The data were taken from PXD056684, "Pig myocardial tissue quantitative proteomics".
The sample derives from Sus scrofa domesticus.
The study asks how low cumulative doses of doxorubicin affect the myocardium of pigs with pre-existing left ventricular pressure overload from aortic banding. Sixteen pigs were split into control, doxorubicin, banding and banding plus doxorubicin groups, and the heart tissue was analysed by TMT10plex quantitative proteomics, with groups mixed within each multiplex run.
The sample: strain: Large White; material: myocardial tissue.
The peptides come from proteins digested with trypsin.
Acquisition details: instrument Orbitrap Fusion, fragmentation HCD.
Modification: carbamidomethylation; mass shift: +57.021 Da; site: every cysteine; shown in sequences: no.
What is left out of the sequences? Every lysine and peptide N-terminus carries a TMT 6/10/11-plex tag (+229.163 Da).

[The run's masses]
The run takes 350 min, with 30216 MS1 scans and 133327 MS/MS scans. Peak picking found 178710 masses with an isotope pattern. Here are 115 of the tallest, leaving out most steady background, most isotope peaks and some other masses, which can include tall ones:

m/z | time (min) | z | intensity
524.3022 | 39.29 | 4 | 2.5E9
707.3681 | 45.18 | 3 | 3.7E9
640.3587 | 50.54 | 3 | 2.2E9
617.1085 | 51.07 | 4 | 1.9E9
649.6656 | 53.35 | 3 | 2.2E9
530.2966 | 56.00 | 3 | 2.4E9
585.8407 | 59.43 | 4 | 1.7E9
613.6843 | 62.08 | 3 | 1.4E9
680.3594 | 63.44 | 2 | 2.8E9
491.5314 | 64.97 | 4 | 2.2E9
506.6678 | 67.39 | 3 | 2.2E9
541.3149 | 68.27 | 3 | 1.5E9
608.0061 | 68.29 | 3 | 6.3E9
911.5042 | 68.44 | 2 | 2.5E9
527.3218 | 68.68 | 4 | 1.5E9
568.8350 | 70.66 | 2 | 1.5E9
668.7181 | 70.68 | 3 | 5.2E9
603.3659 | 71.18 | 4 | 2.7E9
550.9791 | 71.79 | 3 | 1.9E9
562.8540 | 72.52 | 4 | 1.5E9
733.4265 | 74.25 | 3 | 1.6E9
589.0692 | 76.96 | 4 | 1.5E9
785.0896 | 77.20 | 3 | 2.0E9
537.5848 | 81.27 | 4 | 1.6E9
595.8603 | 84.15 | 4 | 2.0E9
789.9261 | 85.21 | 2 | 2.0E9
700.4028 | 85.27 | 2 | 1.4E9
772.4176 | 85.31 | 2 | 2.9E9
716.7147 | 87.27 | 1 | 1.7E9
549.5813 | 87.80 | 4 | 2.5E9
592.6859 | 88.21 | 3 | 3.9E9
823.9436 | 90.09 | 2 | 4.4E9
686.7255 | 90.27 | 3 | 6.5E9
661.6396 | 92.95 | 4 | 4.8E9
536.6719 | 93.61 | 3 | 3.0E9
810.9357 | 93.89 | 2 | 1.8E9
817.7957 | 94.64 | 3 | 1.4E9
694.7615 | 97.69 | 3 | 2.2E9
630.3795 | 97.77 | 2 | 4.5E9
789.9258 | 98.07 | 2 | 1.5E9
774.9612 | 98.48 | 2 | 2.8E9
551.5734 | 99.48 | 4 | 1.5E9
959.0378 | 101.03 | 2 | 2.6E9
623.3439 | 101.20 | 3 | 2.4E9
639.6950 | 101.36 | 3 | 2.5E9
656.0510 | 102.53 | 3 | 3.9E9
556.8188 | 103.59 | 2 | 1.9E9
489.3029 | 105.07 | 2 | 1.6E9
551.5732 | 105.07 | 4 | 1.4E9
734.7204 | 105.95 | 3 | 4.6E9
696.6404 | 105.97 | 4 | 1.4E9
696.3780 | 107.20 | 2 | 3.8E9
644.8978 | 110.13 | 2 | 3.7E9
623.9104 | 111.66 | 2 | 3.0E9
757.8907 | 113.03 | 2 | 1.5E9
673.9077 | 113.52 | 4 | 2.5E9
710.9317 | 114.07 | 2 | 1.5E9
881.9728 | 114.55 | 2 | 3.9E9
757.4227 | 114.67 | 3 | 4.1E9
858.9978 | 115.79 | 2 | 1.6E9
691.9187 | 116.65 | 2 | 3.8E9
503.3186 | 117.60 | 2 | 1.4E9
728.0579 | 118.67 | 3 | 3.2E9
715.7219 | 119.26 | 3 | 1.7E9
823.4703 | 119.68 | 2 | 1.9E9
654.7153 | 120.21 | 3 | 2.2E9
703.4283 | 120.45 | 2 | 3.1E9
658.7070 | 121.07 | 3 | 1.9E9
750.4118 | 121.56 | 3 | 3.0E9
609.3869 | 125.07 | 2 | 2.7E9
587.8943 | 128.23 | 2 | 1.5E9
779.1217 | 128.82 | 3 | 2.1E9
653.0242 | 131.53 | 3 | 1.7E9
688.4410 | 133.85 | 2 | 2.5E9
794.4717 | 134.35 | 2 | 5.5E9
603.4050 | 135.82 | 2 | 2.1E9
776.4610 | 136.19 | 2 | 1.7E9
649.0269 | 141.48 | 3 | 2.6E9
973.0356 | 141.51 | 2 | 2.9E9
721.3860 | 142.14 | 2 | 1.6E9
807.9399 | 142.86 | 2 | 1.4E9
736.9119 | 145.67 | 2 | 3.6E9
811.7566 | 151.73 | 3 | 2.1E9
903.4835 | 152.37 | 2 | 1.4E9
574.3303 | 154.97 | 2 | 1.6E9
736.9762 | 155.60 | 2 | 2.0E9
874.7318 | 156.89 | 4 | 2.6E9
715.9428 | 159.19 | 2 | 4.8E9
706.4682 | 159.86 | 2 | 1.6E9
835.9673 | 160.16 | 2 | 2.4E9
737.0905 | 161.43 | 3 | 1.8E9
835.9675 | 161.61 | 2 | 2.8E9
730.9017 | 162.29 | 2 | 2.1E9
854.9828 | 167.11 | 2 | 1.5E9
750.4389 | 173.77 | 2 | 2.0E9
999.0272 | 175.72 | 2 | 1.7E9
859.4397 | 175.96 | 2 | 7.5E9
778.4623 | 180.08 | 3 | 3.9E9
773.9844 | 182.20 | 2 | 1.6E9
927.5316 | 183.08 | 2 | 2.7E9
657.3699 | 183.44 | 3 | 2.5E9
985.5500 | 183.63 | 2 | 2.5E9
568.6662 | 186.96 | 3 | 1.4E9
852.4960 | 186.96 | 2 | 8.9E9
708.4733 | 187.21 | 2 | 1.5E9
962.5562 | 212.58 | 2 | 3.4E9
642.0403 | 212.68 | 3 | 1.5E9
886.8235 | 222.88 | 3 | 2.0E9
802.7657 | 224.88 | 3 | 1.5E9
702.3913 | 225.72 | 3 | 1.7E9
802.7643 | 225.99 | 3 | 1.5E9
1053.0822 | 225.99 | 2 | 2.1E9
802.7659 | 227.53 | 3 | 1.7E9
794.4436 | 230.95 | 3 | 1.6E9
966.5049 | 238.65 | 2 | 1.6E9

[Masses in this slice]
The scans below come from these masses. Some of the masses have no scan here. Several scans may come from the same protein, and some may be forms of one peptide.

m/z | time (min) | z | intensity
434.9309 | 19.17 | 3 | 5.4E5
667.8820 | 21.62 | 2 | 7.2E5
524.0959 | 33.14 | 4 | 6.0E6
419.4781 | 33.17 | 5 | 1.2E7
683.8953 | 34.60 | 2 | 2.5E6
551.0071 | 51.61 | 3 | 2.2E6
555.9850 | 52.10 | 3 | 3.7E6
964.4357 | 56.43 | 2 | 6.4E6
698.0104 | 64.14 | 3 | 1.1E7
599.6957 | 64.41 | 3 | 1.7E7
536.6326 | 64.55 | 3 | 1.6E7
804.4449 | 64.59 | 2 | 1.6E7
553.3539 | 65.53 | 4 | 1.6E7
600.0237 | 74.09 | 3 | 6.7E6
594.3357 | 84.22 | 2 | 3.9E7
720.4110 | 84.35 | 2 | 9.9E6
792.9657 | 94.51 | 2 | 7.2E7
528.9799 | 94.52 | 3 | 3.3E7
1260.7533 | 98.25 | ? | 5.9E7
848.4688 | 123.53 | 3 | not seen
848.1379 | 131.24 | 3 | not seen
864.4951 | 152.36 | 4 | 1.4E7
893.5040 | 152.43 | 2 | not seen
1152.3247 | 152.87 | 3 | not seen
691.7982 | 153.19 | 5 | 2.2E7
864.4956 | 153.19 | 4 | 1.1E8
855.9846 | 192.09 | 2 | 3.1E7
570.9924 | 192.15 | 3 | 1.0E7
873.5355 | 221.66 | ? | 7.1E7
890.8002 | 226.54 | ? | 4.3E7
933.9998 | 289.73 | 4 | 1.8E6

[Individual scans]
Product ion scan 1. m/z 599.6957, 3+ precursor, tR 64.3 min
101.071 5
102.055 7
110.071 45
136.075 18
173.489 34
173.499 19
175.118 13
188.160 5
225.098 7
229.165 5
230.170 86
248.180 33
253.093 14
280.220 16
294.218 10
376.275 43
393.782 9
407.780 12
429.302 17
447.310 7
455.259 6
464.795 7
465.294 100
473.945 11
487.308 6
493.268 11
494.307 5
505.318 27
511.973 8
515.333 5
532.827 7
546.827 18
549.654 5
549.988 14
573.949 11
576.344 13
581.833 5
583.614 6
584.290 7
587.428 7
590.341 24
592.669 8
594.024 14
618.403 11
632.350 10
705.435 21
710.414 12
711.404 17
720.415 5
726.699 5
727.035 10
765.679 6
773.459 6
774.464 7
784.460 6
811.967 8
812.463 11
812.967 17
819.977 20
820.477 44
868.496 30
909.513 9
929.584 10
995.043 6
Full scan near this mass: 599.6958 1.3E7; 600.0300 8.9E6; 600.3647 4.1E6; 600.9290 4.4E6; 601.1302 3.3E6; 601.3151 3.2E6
Interpretation: KLNDYSIEK
Assignment confidence: high
From: a variant or close relative of Titin (A0A8D1CN76)
Ion assignments: 102.055 is immonium E, 136.075 is immonium Y, 230.170 is tag ion, 294.218 is b1^2, 376.275 is y1, 407.780 is b3^2, 465.294 is b4^2, 487.308 is y2-H2O, 505.318 is y2, 546.827 is b5^2, 581.833 is b6-NH3^2, 587.428 is b1, 590.341 is b6^2, 594.024 is parent-NH3^3, 618.403 is y3, 705.435 is y4, 711.404 is b8^2, 868.496 is y5, 929.584 is b4

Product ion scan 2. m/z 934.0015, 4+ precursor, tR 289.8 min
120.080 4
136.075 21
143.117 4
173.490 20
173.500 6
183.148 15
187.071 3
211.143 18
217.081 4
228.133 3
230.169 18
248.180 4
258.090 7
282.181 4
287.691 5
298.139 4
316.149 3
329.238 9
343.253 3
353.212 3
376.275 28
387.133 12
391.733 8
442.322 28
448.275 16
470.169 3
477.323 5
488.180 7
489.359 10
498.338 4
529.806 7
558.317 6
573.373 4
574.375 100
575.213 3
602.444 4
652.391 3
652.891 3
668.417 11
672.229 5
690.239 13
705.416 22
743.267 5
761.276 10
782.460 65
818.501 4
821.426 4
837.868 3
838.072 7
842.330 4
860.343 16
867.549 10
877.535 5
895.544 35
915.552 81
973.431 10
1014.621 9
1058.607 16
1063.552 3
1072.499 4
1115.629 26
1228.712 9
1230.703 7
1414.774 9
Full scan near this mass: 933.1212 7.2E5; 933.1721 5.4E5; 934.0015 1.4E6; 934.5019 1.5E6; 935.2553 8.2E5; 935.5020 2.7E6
Interpretation: VLPENIYGIGEPCETSDAVLISEVPLMPTK selected as M+3
Assignment confidence: high
From: a variant or close relative of Titin (A0A8D1CN76)
Ion assignments: 136.075 is immonium Y, 183.148 is LP-CO internal, 187.071 is GE internal, 211.143 is LP internal, 217.081 is SE internal, 228.133 is NI internal, 230.169 is tag ion, 258.090 is PC internal, 287.691 is y3^2, 298.139 is SEV-H2O internal, 316.149 is SEV internal, 329.238 is b1, 353.212 is y4^2, 376.275 is y1, 387.133 is EPC internal, 442.322 is b2, 477.323 is y2, 488.180 is PCET internal, 574.375 is y3, 575.213 is PCETS internal, 668.417 is b4, 690.239 is PCETSD internal, 705.416 is y4, 782.460 is b5, 818.501 is y5, 867.549 is a6, 877.535 is b6-H2O, 895.544 is b6, 915.552 is y6, 1014.621 is y7, 1058.607 is b7, 1115.629 is b8, 1228.712 is b9, 1230.703 is y9, 1414.774 is b11

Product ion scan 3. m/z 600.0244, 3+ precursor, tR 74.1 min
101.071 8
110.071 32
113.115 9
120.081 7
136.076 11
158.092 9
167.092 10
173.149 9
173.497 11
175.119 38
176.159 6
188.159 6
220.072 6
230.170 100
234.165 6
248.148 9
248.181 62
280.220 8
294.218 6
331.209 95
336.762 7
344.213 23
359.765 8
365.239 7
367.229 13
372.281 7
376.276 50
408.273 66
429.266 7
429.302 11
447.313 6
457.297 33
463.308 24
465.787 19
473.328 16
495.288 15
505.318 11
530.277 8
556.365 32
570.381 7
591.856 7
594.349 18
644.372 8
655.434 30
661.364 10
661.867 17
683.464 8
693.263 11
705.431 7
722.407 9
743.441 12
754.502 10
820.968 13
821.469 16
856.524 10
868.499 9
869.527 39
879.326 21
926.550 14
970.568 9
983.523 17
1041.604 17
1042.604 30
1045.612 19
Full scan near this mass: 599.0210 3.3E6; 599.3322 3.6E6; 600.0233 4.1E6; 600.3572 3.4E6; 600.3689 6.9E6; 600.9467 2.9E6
Compared with scan 1, the neutral mass is about 0.99 Da heavier. The peaks in common include scan 1's b1^2, y1, y2, y4 and y5. Moved by the same mass, divided by the ion's charge: scan 1's b3^2 to 408.273, b4^2 to 465.787.
Interpretation: KLN(deam)DYSIEK
Assignment confidence: high
From: a variant or close relative of Titin (A0A8D1CN76)
Ion assignments: 136.076 is immonium Y, 230.170 is tag ion, 294.218 is b1^2, 344.213 is y4-H2O^2, 376.276 is y1, 408.273 is b3^2, 465.787 is b4^2, 505.318 is y2, 594.349 is parent-NH3^3, 705.431 is y4, 868.499 is y5, 983.523 is y6

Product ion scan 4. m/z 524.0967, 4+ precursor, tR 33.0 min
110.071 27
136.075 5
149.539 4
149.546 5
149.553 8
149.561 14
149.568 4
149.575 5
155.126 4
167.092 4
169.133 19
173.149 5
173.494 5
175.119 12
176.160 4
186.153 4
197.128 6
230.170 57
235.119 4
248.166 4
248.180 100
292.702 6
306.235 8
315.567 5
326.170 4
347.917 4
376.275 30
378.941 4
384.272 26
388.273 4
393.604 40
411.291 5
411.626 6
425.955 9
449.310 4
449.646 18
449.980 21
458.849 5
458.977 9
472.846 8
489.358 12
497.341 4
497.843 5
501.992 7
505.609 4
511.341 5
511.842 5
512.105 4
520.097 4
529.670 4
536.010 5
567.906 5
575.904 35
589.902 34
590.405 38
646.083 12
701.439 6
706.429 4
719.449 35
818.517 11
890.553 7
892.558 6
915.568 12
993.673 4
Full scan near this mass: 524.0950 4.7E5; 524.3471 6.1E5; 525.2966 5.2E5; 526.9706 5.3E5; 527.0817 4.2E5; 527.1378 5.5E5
Interpretation: KKPHPVETLK
Assignment confidence: high
From: a variant or close relative of Titin (A0A8D1CN76)
Ion assignments: 110.071 is immonium H, 230.170 is tag ion, 315.567 is b2^3, 326.170 is PVE internal, 347.917 is b3^3, 376.275 is y1, 393.604 is b4^3, 425.955 is b5^3, 458.977 is b6^3, 472.846 is b2^2, 489.358 is y2, 501.992 is b7^3, 589.902 is b4^2, 590.405 is y3, 701.439 is y4-H2O, 719.449 is y4, 818.517 is y5, 915.568 is y6

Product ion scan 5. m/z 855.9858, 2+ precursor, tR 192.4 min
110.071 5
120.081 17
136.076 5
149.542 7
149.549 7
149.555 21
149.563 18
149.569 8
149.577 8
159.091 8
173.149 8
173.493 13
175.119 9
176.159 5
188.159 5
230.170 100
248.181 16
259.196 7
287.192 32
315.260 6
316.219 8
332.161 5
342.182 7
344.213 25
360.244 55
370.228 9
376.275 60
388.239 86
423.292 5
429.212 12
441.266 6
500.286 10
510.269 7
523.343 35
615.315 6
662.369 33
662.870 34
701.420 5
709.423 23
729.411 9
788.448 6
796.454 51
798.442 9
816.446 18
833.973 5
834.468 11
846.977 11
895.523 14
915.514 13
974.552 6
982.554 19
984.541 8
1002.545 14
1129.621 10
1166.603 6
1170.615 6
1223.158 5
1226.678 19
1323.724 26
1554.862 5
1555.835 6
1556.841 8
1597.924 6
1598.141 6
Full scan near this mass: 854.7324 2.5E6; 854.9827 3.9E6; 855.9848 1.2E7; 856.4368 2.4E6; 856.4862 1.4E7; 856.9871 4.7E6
Interpretation: GTPPFSVSWFK
Assignment confidence: high
From: a variant or close relative of Titin (A0A8D1CN76)
Ion assignments: 120.081 is immonium F, 159.091 is immonium W, 230.170 is tag ion, 259.196 is a1, 287.192 is b1, 332.161 is PFS internal, 342.182 is PPF internal, 360.244 is a2, 370.228 is b2-H2O, 376.275 is y1, 388.239 is b2, 429.212 is PPFS internal, 523.343 is y2, 615.315 is PPFSVS internal, 662.369 is y9^2, 662.870 is y9^2+i, 701.420 is a5, 709.423 is y3, 729.411 is b5, 788.448 is a6, 796.454 is y4, 816.446 is b6, 846.977 is parent-H2O^2, 895.523 is y5, 915.514 is b7, 974.552 is a8, 982.554 is y6, 984.541 is b8-H2O, 1002.545 is b8, 1129.621 is y7, 1170.615 is b9-H2O, 1226.678 is y8, 1323.724 is y9

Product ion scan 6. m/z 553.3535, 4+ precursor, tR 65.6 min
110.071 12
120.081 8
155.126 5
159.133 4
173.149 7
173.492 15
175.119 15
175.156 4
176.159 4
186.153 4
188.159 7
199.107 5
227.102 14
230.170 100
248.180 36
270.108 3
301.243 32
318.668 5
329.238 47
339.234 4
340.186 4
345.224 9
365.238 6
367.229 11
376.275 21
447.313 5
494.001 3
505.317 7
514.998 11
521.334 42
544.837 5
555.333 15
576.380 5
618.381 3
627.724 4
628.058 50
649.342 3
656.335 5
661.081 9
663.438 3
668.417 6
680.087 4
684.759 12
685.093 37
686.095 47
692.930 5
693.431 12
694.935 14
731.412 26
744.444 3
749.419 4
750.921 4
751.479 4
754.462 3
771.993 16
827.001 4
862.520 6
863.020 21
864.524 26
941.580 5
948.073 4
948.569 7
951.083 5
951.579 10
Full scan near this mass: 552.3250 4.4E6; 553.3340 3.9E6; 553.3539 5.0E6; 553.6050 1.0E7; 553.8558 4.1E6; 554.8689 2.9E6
Interpretation: VPEIPKKPEEK
Assignment confidence: high
From: a variant or close relative of Titin (A0A8D1CN76)
Ion assignments: 230.170 is tag ion, 301.243 is a1, 329.238 is b1, 340.186 is PEI internal, 376.275 is y1, 494.001 is b7^3, 505.317 is y2, 514.998 is y7^3, 544.837 is y5^2, 555.333 is b3, 628.058 is y10^3, 668.417 is b4, 731.412 is y4, 771.993 is y7^2, 941.580 is y10^2

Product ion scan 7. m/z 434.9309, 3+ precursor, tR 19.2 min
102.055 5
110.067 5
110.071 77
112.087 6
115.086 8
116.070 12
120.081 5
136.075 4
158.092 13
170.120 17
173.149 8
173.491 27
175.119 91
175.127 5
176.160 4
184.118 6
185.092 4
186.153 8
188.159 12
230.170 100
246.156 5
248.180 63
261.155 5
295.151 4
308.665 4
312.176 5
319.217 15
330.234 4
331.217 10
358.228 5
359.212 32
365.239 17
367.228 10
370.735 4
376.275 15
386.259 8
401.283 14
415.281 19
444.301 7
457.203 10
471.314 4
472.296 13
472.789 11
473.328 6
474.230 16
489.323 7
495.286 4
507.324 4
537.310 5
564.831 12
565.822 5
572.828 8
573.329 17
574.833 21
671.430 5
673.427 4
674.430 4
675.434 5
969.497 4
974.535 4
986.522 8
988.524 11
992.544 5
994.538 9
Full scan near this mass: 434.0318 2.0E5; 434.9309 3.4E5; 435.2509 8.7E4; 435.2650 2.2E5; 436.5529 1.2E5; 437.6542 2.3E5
Interpretation: EIKPSDR
Assignment confidence: low
From: a variant or close relative of Titin (A0A8D1CN76), if the peptide is right
Ion assignments: 102.055 is immonium E, 112.087 is immonium R-NH3, 158.092 is y1-NH3, 175.119 is y1, 230.170 is tag ion, 331.217 is a1, 359.212 is b1, 415.281 is b3^2, 444.301 is a2, 457.203 is y4-NH3, 472.296 is b2, 472.789 is y6^2, 474.230 is y4, 507.324 is b5^2, 564.831 is b6^2

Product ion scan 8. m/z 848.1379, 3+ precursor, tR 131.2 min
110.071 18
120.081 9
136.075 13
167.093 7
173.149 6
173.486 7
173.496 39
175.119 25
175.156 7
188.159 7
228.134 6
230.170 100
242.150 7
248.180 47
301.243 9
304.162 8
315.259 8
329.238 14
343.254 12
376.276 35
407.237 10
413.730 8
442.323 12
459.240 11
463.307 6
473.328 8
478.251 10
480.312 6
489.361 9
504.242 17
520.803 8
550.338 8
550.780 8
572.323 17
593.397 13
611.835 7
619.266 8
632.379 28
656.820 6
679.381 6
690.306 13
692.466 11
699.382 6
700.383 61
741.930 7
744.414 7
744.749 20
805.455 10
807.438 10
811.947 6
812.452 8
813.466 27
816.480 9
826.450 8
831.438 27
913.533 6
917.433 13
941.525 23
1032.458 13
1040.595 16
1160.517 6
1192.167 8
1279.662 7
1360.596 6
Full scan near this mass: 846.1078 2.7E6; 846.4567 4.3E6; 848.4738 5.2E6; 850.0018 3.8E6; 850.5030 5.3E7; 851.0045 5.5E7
Interpretation: VLWYKDETEIQESSK
Assignment confidence: high
From: a variant or close relative of Titin (A0A8D1CN76)
Ion assignments: 136.075 is immonium Y, 230.170 is tag ion, 301.243 is a1, 329.238 is b1, 376.276 is y1, 442.323 is b2, 463.307 is y2, 550.338 is y3, 632.379 is b6^2, 679.381 is y4, 807.438 is y5, 811.947 is b9^2, 812.452 is b9^2+i, 1279.662 is y9

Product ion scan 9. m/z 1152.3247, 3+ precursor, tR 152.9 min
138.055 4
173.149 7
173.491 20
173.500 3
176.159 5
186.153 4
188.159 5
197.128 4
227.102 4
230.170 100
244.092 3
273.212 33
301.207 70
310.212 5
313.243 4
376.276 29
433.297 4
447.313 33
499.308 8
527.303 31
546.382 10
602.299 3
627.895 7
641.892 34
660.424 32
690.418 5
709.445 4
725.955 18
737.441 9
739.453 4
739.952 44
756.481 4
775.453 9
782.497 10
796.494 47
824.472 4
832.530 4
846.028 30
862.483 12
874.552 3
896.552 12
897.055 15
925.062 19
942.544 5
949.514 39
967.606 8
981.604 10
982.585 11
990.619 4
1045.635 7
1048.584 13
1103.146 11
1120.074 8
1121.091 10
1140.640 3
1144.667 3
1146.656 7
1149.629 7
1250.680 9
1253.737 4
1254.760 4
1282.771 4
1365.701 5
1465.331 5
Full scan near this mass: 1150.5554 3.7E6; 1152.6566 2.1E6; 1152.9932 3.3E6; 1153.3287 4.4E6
Interpretation: APEPISTKPVIVTGLQDTTVSSDNVAK
Assignment confidence: high
From: a variant or close relative of Titin (A0A8D1CN76)
Ion assignments: 197.128 is PV internal, 227.102 is PE internal, 230.170 is tag ion, 244.092 is QD internal, 273.212 is a1, 301.207 is b1, 310.212 is PVI internal, 376.276 is y1, 447.313 is y2, 499.308 is a3, 527.303 is b3, 546.382 is y3, 641.892 is b8^2, 660.424 is y4, 690.418 is b9^2, 709.445 is a5, 737.441 is b5, 739.952 is b10^2, 756.481 is PISTK internal, 775.453 is y5, 796.494 is b11^2, 824.472 is b6, 846.028 is b12^2, 862.483 is y6, 896.552 is b13^2, 897.055 is b13^2+i, 925.062 is b14^2, 949.514 is y7, 981.604 is b15^2, 1045.635 is b16^2, 1048.584 is y8, 1103.146 is b17^2, 1144.667 is b18-H2O^2, 1146.656 is parent-NH3^3, 1149.629 is y9, 1250.680 is y10, 1253.737 is b20^2, 1282.771 is b8, 1365.701 is y11

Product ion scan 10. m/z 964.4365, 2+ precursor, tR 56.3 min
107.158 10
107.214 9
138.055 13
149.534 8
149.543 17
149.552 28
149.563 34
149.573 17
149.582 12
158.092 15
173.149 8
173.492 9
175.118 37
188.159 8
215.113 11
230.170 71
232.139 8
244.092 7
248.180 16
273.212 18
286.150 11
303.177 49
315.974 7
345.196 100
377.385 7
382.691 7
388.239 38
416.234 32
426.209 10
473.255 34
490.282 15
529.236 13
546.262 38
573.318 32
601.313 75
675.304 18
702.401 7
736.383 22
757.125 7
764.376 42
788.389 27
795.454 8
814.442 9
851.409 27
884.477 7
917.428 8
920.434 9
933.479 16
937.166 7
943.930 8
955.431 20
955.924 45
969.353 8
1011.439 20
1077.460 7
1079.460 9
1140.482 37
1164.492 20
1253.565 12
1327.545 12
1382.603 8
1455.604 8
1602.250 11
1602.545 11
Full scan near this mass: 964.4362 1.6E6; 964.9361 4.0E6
Interpretation: DAGQYSCEIENEAGR
Assignment confidence: high
From: a variant or close relative of Titin (A0A8D1CN76)
Ion assignments: 158.092 is y1-NH3, 175.118 is y1, 215.113 is y2-NH3, 230.170 is tag ion, 232.139 is y2, 244.092 is EN internal, 286.150 is y3-NH3, 303.177 is y3, 345.196 is b1, 388.239 is a2, 416.234 is b2, 473.255 is b3, 529.236 is y5-NH3, 546.262 is y5, 573.318 is a4, 601.313 is b4, 675.304 is y6, 736.383 is a5, 764.376 is b5, 788.389 is y7, 851.409 is b6, 917.428 is y8, 955.431 is parent-H2O^2, 955.924 is parent-NH3^2, 1011.439 is b7, 1077.460 is y9, 1140.482 is b8, 1164.492 is y10, 1253.565 is b9, 1327.545 is y11, 1382.603 is b10, 1455.604 is y12

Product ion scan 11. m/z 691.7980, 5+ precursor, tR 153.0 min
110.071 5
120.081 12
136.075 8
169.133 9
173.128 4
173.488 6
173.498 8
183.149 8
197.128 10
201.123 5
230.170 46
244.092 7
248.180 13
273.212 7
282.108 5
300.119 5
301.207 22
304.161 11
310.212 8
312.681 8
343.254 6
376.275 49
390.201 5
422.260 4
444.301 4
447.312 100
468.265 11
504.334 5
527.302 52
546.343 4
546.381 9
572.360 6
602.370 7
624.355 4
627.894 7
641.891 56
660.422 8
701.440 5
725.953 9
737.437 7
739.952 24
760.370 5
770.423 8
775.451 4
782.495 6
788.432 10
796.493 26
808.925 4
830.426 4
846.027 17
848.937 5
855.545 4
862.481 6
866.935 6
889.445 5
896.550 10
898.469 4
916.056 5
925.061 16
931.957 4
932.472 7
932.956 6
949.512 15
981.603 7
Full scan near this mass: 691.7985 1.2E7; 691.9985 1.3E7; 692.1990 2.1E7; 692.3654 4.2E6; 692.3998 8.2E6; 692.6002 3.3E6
The same neutral mass as scan 9, at another charge and at about the same time. Shared peaks include scan 9's b15^2, y1, y2, y3, y4, y5, y6 and y7.
Interpretation: APEPISTKPVIVTGLQDTTVSSDNVAK
Assignment confidence: high
From: a variant or close relative of Titin (A0A8D1CN76)
Ion assignments: 169.133 is PV-CO internal, 173.128 is IS-CO internal, 197.128 is PV internal, 201.123 is IS internal, 230.170 is tag ion, 244.092 is QD internal, 273.212 is a1, 301.207 is b1, 310.212 is PVI internal, 376.275 is y1, 447.312 is y2, 527.302 is b3, 546.343 is STK internal, 546.381 is y3, 624.355 is b4, 641.891 is b8^2, 660.422 is y4, 737.437 is b5, 739.952 is b10^2, 775.451 is y5, 796.493 is b11^2, 846.027 is b12^2, 862.481 is y6, 896.550 is b13^2, 916.056 is b14-H2O^2, 925.061 is b14^2, 949.512 is y7, 981.603 is b15^2

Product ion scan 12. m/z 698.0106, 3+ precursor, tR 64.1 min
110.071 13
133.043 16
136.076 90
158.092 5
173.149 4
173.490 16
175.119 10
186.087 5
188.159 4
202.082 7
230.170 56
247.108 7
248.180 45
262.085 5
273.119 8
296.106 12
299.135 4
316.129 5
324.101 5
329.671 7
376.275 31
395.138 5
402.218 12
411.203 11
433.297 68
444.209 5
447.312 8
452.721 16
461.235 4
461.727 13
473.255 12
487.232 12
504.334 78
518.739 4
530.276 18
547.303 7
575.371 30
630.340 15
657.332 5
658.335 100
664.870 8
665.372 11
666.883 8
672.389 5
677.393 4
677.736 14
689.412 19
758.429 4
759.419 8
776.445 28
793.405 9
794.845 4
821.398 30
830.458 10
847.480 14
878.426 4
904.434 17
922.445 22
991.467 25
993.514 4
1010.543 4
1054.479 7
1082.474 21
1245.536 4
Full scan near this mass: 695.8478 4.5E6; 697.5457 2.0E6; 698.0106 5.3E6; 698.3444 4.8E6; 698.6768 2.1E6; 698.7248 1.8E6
Interpretation: GDAGQYTCYASNAAGK
Assignment confidence: high
From: a variant or close relative of Titin (A0A8D1CN76)
Ion assignments: 133.043 is immonium C(cam), 136.076 is immonium Y, 158.092 is GQ-CO internal, 186.087 is GQ internal, 202.082 is SN internal, 230.170 is tag ion, 262.085 is TC internal, 273.119 is ASN internal, 296.106 is CY-CO internal, 324.101 is CY internal, 376.275 is y1, 395.138 is CYA internal, 402.218 is b2, 433.297 is y2, 473.255 is b3, 504.334 is y3, 530.276 is b4, 575.371 is y4, 630.340 is a5, 658.335 is b5, 672.389 is y5-NH3, 689.412 is y5, 758.429 is y6-H2O, 759.419 is y6-NH3, 776.445 is y6, 793.405 is a6, 821.398 is b6, 830.458 is y7-NH3, 847.480 is y7, 904.434 is b7-H2O, 922.445 is b7, 993.514 is y8-NH3, 1010.543 is y8, 1054.479 is a8, 1082.474 is b8, 1245.536 is b9

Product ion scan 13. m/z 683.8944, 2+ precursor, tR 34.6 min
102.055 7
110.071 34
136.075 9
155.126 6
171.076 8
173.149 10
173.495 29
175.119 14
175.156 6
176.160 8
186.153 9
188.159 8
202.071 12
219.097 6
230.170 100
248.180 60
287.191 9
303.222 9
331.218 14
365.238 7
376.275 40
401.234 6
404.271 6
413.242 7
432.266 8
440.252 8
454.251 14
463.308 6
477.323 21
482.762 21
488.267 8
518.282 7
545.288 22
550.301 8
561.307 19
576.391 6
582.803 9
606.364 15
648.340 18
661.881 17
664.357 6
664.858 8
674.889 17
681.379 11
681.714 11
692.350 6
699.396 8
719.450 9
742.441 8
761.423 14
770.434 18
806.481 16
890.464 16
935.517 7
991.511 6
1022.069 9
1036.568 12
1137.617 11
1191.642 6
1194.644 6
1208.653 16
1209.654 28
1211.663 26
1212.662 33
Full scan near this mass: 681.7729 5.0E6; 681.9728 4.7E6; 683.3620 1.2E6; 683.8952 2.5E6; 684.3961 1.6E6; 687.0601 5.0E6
Interpretation: TTESIETK
Assignment confidence: high
From: a variant or close relative of Titin (A0A8D1CN76)
Ion assignments: 102.055 is immonium E, 230.170 is tag ion, 303.222 is a1, 331.218 is b1, 376.275 is y1, 404.271 is a2, 432.266 is b2, 477.323 is y2, 561.307 is b3, 606.364 is y3, 648.340 is b4, 674.889 is parent-H2O^2, 719.450 is y4, 761.423 is b5, 806.481 is y5, 890.464 is b6, 935.517 is y6, 991.511 is b7, 1036.568 is y7

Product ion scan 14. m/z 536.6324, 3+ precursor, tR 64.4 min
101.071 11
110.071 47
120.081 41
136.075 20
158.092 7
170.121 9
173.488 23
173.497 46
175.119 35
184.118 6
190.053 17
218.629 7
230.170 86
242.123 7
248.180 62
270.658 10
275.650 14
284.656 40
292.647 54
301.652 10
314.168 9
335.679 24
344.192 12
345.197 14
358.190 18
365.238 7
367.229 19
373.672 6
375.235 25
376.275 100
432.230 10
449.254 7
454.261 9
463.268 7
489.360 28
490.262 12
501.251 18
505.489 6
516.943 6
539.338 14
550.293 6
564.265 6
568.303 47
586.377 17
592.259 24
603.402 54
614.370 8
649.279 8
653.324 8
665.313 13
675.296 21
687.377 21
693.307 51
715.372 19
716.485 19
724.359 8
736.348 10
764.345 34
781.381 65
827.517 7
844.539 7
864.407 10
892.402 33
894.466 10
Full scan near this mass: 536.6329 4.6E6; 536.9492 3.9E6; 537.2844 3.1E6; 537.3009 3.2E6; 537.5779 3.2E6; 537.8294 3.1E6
Interpretation: DSCTAQLNIK
Assignment confidence: high
From: a variant or close relative of Titin (A0A8D1CN76)
Ion assignments: 101.071 is immonium Q, 230.170 is tag ion, 345.197 is b1, 376.275 is y1, 432.230 is b2, 489.360 is y2, 564.265 is a3, 586.377 is y3-NH3, 592.259 is b3, 603.402 is y3, 665.313 is a4, 675.296 is b4-H2O, 693.307 is b4, 716.485 is y4, 736.348 is a5, 764.345 is b5, 827.517 is y5-NH3, 844.539 is y5, 864.407 is a6, 892.402 is b6

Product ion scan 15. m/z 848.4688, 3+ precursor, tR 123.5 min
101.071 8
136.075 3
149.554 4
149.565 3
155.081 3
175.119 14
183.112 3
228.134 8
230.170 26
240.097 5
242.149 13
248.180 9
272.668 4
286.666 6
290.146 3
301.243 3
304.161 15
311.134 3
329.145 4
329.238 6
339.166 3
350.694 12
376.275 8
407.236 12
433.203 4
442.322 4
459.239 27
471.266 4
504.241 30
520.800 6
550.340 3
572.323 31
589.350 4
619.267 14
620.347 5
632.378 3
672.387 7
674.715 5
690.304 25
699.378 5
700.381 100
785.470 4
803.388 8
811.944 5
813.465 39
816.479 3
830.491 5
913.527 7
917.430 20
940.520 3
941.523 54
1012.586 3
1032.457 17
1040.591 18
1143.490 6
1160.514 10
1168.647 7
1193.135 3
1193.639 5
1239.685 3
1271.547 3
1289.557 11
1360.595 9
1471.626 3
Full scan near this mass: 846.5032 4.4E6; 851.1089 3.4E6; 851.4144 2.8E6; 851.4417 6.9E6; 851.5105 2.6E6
Interpretation: VLWYKDETEIQESSK selected as M+1
Assignment confidence: low
Not ruled out: VLWYKDETEIQ(deam)ESSK, very low
From: a variant or close relative of Titin (A0A8D1CN76), if the peptide is right
Ion assignments (best match): 101.071 is immonium Q, 136.075 is immonium Y, 230.170 is tag ion, 301.243 is a1, 329.238 is b1, 376.275 is y1, 442.322 is b2, 550.340 is y3, 632.378 is b6^2, 811.944 is b9^2

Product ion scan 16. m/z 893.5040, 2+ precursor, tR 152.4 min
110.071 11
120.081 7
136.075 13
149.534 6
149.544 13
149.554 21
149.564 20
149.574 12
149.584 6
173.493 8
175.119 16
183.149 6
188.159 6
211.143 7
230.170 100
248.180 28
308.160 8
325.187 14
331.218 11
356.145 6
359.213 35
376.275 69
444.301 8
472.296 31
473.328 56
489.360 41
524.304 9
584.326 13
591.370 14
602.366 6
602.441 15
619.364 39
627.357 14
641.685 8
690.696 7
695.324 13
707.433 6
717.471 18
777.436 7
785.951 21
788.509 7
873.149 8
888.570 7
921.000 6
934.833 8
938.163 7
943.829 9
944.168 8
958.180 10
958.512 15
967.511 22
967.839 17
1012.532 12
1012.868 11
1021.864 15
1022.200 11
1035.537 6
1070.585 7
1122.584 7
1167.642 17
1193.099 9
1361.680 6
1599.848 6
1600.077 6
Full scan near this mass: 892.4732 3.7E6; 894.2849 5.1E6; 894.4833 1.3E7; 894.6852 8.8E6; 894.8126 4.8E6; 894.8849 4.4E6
Interpretation: ELFPPEELEPK
Assignment confidence: high
From: a variant or close relative of Titin (A0A8D1CN76)
Ion assignments: 120.081 is immonium F, 230.170 is tag ion, 331.218 is a1, 356.145 is PEE internal, 359.213 is b1, 376.275 is y1, 444.301 is a2, 472.296 is b2, 473.328 is y2, 584.326 is y8^2, 591.370 is a3, 602.366 is y3, 619.364 is b3, 695.324 is PPEELE internal, 1070.585 is y7, 1167.642 is y8

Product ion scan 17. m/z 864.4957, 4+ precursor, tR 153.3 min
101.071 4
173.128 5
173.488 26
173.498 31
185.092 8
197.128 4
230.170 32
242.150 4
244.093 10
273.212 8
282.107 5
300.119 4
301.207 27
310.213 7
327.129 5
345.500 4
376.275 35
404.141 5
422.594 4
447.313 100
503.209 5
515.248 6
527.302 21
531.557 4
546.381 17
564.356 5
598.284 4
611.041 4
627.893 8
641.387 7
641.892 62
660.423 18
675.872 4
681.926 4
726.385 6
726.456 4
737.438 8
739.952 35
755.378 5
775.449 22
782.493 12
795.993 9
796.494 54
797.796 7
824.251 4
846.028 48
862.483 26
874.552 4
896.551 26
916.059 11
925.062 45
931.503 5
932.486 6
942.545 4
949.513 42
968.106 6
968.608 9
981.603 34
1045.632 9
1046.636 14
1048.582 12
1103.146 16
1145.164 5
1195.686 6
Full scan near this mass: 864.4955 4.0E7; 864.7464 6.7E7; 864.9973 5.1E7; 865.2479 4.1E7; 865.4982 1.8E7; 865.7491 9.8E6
The same neutral mass as scan 11, at another charge and at about the same time. Recurring here: that scan's b15^2, y1, y2, y3, y4, y5, y6 and y7.
Interpretation: APEPISTKPVIVTGLQDTTVSSDNVAK
Assignment confidence: high
From: a variant or close relative of Titin (A0A8D1CN76)
Ion assignments: 101.071 is immonium Q, 197.128 is PV internal, 230.170 is tag ion, 242.150 is LQ internal, 244.093 is QD internal, 273.212 is a1, 301.207 is b1, 310.213 is PVI internal, 376.275 is y1, 404.141 is SSDN internal, 447.313 is y2, 527.302 is b3, 546.381 is y3, 641.892 is b8^2, 660.423 is y4, 737.438 is b5, 739.952 is b10^2, 775.449 is y5, 796.494 is b11^2, 846.028 is b12^2, 862.483 is y6, 896.551 is b13^2, 916.059 is b14-H2O^2, 925.062 is b14^2, 931.503 is y7-H2O, 949.513 is y7, 981.603 is b15^2, 1045.632 is b16^2, 1048.582 is y8, 1103.146 is b17^2, 1145.164 is b18-NH3^2, 1195.686 is b19-NH3^2

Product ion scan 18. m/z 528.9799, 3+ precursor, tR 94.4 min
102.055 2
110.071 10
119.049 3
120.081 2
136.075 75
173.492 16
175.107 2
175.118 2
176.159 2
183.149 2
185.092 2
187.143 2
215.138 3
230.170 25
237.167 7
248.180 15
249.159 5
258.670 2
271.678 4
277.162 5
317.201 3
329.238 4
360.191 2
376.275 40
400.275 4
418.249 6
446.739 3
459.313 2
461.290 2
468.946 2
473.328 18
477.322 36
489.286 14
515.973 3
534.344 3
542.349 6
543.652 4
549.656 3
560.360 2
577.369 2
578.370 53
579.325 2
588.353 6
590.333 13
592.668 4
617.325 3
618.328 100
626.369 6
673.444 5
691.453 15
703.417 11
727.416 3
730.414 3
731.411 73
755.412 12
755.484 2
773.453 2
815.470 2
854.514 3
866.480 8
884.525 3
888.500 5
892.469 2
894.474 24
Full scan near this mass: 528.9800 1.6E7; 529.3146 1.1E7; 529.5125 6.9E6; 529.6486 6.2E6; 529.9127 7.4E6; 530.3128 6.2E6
Interpretation: STAELYLTTK
Assignment confidence: high
From: a variant or close relative of Titin (A0A8D1CN76)
Ion assignments: 102.055 is immonium E, 136.075 is immonium Y, 187.143 is LT-CO internal, 215.138 is LT internal, 230.170 is tag ion, 317.201 is b1, 376.275 is y1, 418.249 is b2, 459.313 is y2-H2O, 461.290 is a3, 477.322 is y2, 489.286 is b3, 560.360 is y3-H2O, 578.370 is y3, 590.333 is a4, 618.328 is b4, 673.444 is y4-H2O, 691.453 is y4, 703.417 is a5, 731.411 is b5, 854.514 is y5, 866.480 is a6, 894.474 is b6

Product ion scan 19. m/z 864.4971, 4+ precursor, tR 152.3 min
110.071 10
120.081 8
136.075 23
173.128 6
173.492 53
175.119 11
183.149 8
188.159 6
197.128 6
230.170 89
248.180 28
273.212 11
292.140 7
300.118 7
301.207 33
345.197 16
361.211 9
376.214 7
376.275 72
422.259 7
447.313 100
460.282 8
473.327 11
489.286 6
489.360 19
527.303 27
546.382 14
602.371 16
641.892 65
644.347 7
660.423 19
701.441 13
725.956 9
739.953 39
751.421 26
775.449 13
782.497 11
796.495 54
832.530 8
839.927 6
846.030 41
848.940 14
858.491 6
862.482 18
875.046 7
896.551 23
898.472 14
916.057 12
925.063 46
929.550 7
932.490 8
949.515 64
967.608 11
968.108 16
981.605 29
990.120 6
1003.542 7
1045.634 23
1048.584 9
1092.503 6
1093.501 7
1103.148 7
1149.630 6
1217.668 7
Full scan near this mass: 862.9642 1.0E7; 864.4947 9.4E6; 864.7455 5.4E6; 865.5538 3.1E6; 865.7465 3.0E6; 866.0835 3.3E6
Same precursor as scan 17. The peaks in common include scan 17's y1, y2, y3, y4, y5, y6, y7 and y8.
Interpretation: APEPISTKPVIVTGLQDTTVSSDNVAK
Assignment confidence: high
From: a variant or close relative of Titin (A0A8D1CN76)
Ion assignments: 197.128 is PV internal, 230.170 is tag ion, 273.212 is a1, 301.207 is b1, 376.275 is y1, 447.313 is y2, 527.303 is b3, 546.382 is y3, 641.892 is b8^2, 660.423 is y4, 739.953 is b10^2, 775.449 is y5, 796.495 is b11^2, 846.030 is b12^2, 862.482 is y6, 896.551 is b13^2, 916.057 is b14-H2O^2, 925.063 is b14^2, 932.490 is y16^2, 949.515 is y7, 981.605 is b15^2, 1045.634 is b16^2, 1048.584 is y8, 1103.148 is b17^2, 1149.630 is y9

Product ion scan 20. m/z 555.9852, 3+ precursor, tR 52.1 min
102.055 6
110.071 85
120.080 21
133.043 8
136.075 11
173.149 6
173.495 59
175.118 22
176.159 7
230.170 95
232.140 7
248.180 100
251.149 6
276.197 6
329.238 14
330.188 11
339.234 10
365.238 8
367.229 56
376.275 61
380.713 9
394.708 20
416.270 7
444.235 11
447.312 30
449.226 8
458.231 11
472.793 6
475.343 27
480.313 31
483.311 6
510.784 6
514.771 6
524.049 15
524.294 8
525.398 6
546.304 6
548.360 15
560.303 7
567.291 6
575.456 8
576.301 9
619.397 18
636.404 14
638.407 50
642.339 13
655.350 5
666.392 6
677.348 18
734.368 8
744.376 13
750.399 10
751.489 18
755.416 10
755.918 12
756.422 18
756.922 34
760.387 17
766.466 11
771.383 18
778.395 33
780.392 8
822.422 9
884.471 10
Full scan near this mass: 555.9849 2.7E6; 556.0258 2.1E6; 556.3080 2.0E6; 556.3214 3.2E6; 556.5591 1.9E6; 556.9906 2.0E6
Interpretation: VSCTTHLYVK
Assignment confidence: high
From: a variant or close relative of Titin (A0A8D1CN76)
Ion assignments: 110.071 is immonium H, 133.043 is immonium C(cam), 136.075 is immonium Y, 230.170 is tag ion, 329.238 is b1, 376.275 is y1, 416.270 is b2, 449.226 is b6-H2O^2, 458.231 is b6^2, 475.343 is y2, 514.771 is b7^2, 576.301 is b3, 638.407 is y3, 677.348 is b4, 750.399 is a5, 751.489 is y4, 760.387 is b5-H2O, 778.395 is b5

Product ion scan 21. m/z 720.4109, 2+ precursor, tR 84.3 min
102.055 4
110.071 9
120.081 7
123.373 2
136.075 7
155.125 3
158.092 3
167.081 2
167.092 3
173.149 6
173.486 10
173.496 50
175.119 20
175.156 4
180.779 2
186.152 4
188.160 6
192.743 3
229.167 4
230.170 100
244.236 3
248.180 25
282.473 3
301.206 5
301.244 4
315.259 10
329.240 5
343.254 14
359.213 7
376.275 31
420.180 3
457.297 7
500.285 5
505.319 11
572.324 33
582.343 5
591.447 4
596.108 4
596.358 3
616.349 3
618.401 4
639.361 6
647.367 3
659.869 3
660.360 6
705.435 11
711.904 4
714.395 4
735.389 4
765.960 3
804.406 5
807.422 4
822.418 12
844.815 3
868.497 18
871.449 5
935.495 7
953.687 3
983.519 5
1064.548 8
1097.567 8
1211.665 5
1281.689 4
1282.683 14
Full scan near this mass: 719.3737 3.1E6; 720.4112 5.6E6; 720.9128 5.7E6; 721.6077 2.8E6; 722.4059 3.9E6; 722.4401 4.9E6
Compared with scan 1, the neutral mass is about 357.26 Da lighter. Recurring here: that scan's y1, y2, y3, y4 and y5. Shifted by that mass: scan 1's b4 to 572.324 (b3 here).
Interpretation: LNDYSIEK
Assignment confidence: high
From: a variant or close relative of Titin (A0A8D1CN76)
Ion assignments: 102.055 is immonium E, 136.075 is immonium Y, 230.170 is tag ion, 315.259 is a1, 343.254 is b1, 376.275 is y1, 457.297 is b2, 505.319 is y2, 572.324 is b3, 618.401 is y3, 705.435 is y4, 735.389 is b4, 804.406 is b5-H2O, 822.418 is b5, 868.497 is y5, 935.495 is b6, 983.519 is y6, 1064.548 is b7, 1097.567 is y7

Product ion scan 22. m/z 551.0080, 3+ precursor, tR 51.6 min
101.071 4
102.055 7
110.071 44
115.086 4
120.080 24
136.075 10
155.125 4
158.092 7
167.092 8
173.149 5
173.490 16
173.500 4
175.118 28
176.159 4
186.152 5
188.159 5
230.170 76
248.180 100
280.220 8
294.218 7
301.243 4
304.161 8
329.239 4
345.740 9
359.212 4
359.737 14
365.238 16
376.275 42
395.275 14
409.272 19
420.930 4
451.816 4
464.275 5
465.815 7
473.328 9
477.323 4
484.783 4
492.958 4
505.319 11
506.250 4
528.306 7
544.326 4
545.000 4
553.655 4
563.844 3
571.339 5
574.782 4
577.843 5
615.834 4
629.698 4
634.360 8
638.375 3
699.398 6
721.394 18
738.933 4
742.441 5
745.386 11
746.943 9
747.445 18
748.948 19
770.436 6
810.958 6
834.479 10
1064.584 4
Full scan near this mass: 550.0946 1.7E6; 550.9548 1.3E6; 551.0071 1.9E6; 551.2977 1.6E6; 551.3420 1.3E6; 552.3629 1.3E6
Interpretation: KMVISEEK
Assignment confidence: high
From: a variant or close relative of Titin (A0A8D1CN76)
Ion assignments: 102.055 is immonium E, 230.170 is tag ion, 294.218 is b1^2, 359.737 is b2^2, 376.275 is y1, 409.272 is b3^2, 465.815 is b4^2, 505.319 is y2, 545.000 is parent-H2O^3, 634.360 is y3, 638.375 is b7^2, 721.394 is y4, 834.479 is y5, 1064.584 is y7

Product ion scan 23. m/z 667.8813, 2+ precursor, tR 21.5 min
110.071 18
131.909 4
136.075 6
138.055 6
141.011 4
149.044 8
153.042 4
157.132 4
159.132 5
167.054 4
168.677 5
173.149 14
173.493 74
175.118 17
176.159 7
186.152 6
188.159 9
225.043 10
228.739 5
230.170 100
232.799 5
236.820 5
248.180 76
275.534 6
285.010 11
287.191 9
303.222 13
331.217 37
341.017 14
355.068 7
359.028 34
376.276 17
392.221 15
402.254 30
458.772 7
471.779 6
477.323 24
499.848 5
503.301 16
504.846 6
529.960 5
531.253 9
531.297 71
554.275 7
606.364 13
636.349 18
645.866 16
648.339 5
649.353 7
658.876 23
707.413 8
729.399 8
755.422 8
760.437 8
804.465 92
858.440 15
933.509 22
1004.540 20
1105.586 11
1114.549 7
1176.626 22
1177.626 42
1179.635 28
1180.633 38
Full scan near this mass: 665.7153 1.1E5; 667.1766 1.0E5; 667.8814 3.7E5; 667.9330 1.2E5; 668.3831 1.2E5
Interpretation: TAEPTETK
Assignment confidence: high
From: a variant or close relative of Titin (A0A8D1CN76)
Ion assignments: 230.170 is tag ion, 303.222 is a1, 331.217 is b1, 376.276 is y1, 402.254 is b2, 477.323 is y2, 503.301 is a3, 531.297 is b3, 606.364 is y3, 658.876 is parent-H2O^2, 707.413 is y4, 729.399 is b5, 804.465 is y5, 858.440 is b6, 933.509 is y6, 1004.540 is y7

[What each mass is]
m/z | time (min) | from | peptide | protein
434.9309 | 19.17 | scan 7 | EIKPSDR (uncertain) | a variant or close relative of Titin (A0A8D1CN76), if the peptide is right
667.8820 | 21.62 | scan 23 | TAEPTETK | a variant or close relative of Titin (A0A8D1CN76)
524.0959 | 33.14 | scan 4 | KKPHPVETLK | a variant or close relative of Titin (A0A8D1CN76)
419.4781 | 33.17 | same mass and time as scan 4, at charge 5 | KKPHPVETLK | a variant or close relative of Titin (A0A8D1CN76)
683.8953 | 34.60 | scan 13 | TTESIETK | a variant or close relative of Titin (A0A8D1CN76)
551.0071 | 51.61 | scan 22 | KMVISEEK | a variant or close relative of Titin (A0A8D1CN76)
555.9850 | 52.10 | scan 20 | VSCTTHLYVK | a variant or close relative of Titin (A0A8D1CN76)
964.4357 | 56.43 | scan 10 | DAGQYSCEIENEAGR | a variant or close relative of Titin (A0A8D1CN76)
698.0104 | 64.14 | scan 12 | GDAGQYTCYASNAAGK | a variant or close relative of Titin (A0A8D1CN76)
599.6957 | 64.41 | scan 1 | KLNDYSIEK | a variant or close relative of Titin (A0A8D1CN76)
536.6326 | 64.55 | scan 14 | DSCTAQLNIK | a variant or close relative of Titin (A0A8D1CN76)
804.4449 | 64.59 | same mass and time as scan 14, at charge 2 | DSCTAQLNIK | a variant or close relative of Titin (A0A8D1CN76)
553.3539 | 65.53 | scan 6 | VPEIPKKPEEK | a variant or close relative of Titin (A0A8D1CN76)
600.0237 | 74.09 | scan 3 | KLN(deam)DYSIEK | a variant or close relative of Titin (A0A8D1CN76)
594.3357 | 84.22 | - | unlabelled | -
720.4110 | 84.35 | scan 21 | LNDYSIEK | a variant or close relative of Titin (A0A8D1CN76)
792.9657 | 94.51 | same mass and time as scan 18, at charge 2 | STAELYLTTK | a variant or close relative of Titin (A0A8D1CN76)
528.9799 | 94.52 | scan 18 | STAELYLTTK | a variant or close relative of Titin (A0A8D1CN76)
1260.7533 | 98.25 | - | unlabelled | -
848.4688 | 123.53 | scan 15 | VLWYKDETEIQESSK selected as M+1 (only a guess) | a variant or close relative of Titin (A0A8D1CN76), if the peptide is right
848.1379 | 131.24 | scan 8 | VLWYKDETEIQESSK | a variant or close relative of Titin (A0A8D1CN76)
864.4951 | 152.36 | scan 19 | APEPISTKPVIVTGLQDTTVSSDNVAK | a variant or close relative of Titin (A0A8D1CN76)
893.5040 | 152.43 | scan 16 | ELFPPEELEPK | a variant or close relative of Titin (A0A8D1CN76)
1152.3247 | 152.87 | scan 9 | APEPISTKPVIVTGLQDTTVSSDNVAK | a variant or close relative of Titin (A0A8D1CN76)
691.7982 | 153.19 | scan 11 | APEPISTKPVIVTGLQDTTVSSDNVAK | a variant or close relative of Titin (A0A8D1CN76)
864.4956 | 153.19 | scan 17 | APEPISTKPVIVTGLQDTTVSSDNVAK | a variant or close relative of Titin (A0A8D1CN76)
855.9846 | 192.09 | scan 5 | GTPPFSVSWFK | a variant or close relative of Titin (A0A8D1CN76)
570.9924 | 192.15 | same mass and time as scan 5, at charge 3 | GTPPFSVSWFK | a variant or close relative of Titin (A0A8D1CN76)
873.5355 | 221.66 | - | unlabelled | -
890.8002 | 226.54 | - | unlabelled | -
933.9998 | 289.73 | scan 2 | VLPENIYGIGEPCETSDAVLISEVPLMPTK selected as M+3 | a variant or close relative of Titin (A0A8D1CN76)

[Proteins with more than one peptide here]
- Scans 1, 2, 3, 4, 5, 6, 8, 9, 10, 11, 12, 13, 14, 16, 17, 18, 19, 20, 21, 22 and 23: 17 peptides of Titin (A0A8D1CN76) or of its close relatives. Scans 7 and 15 may belong here too.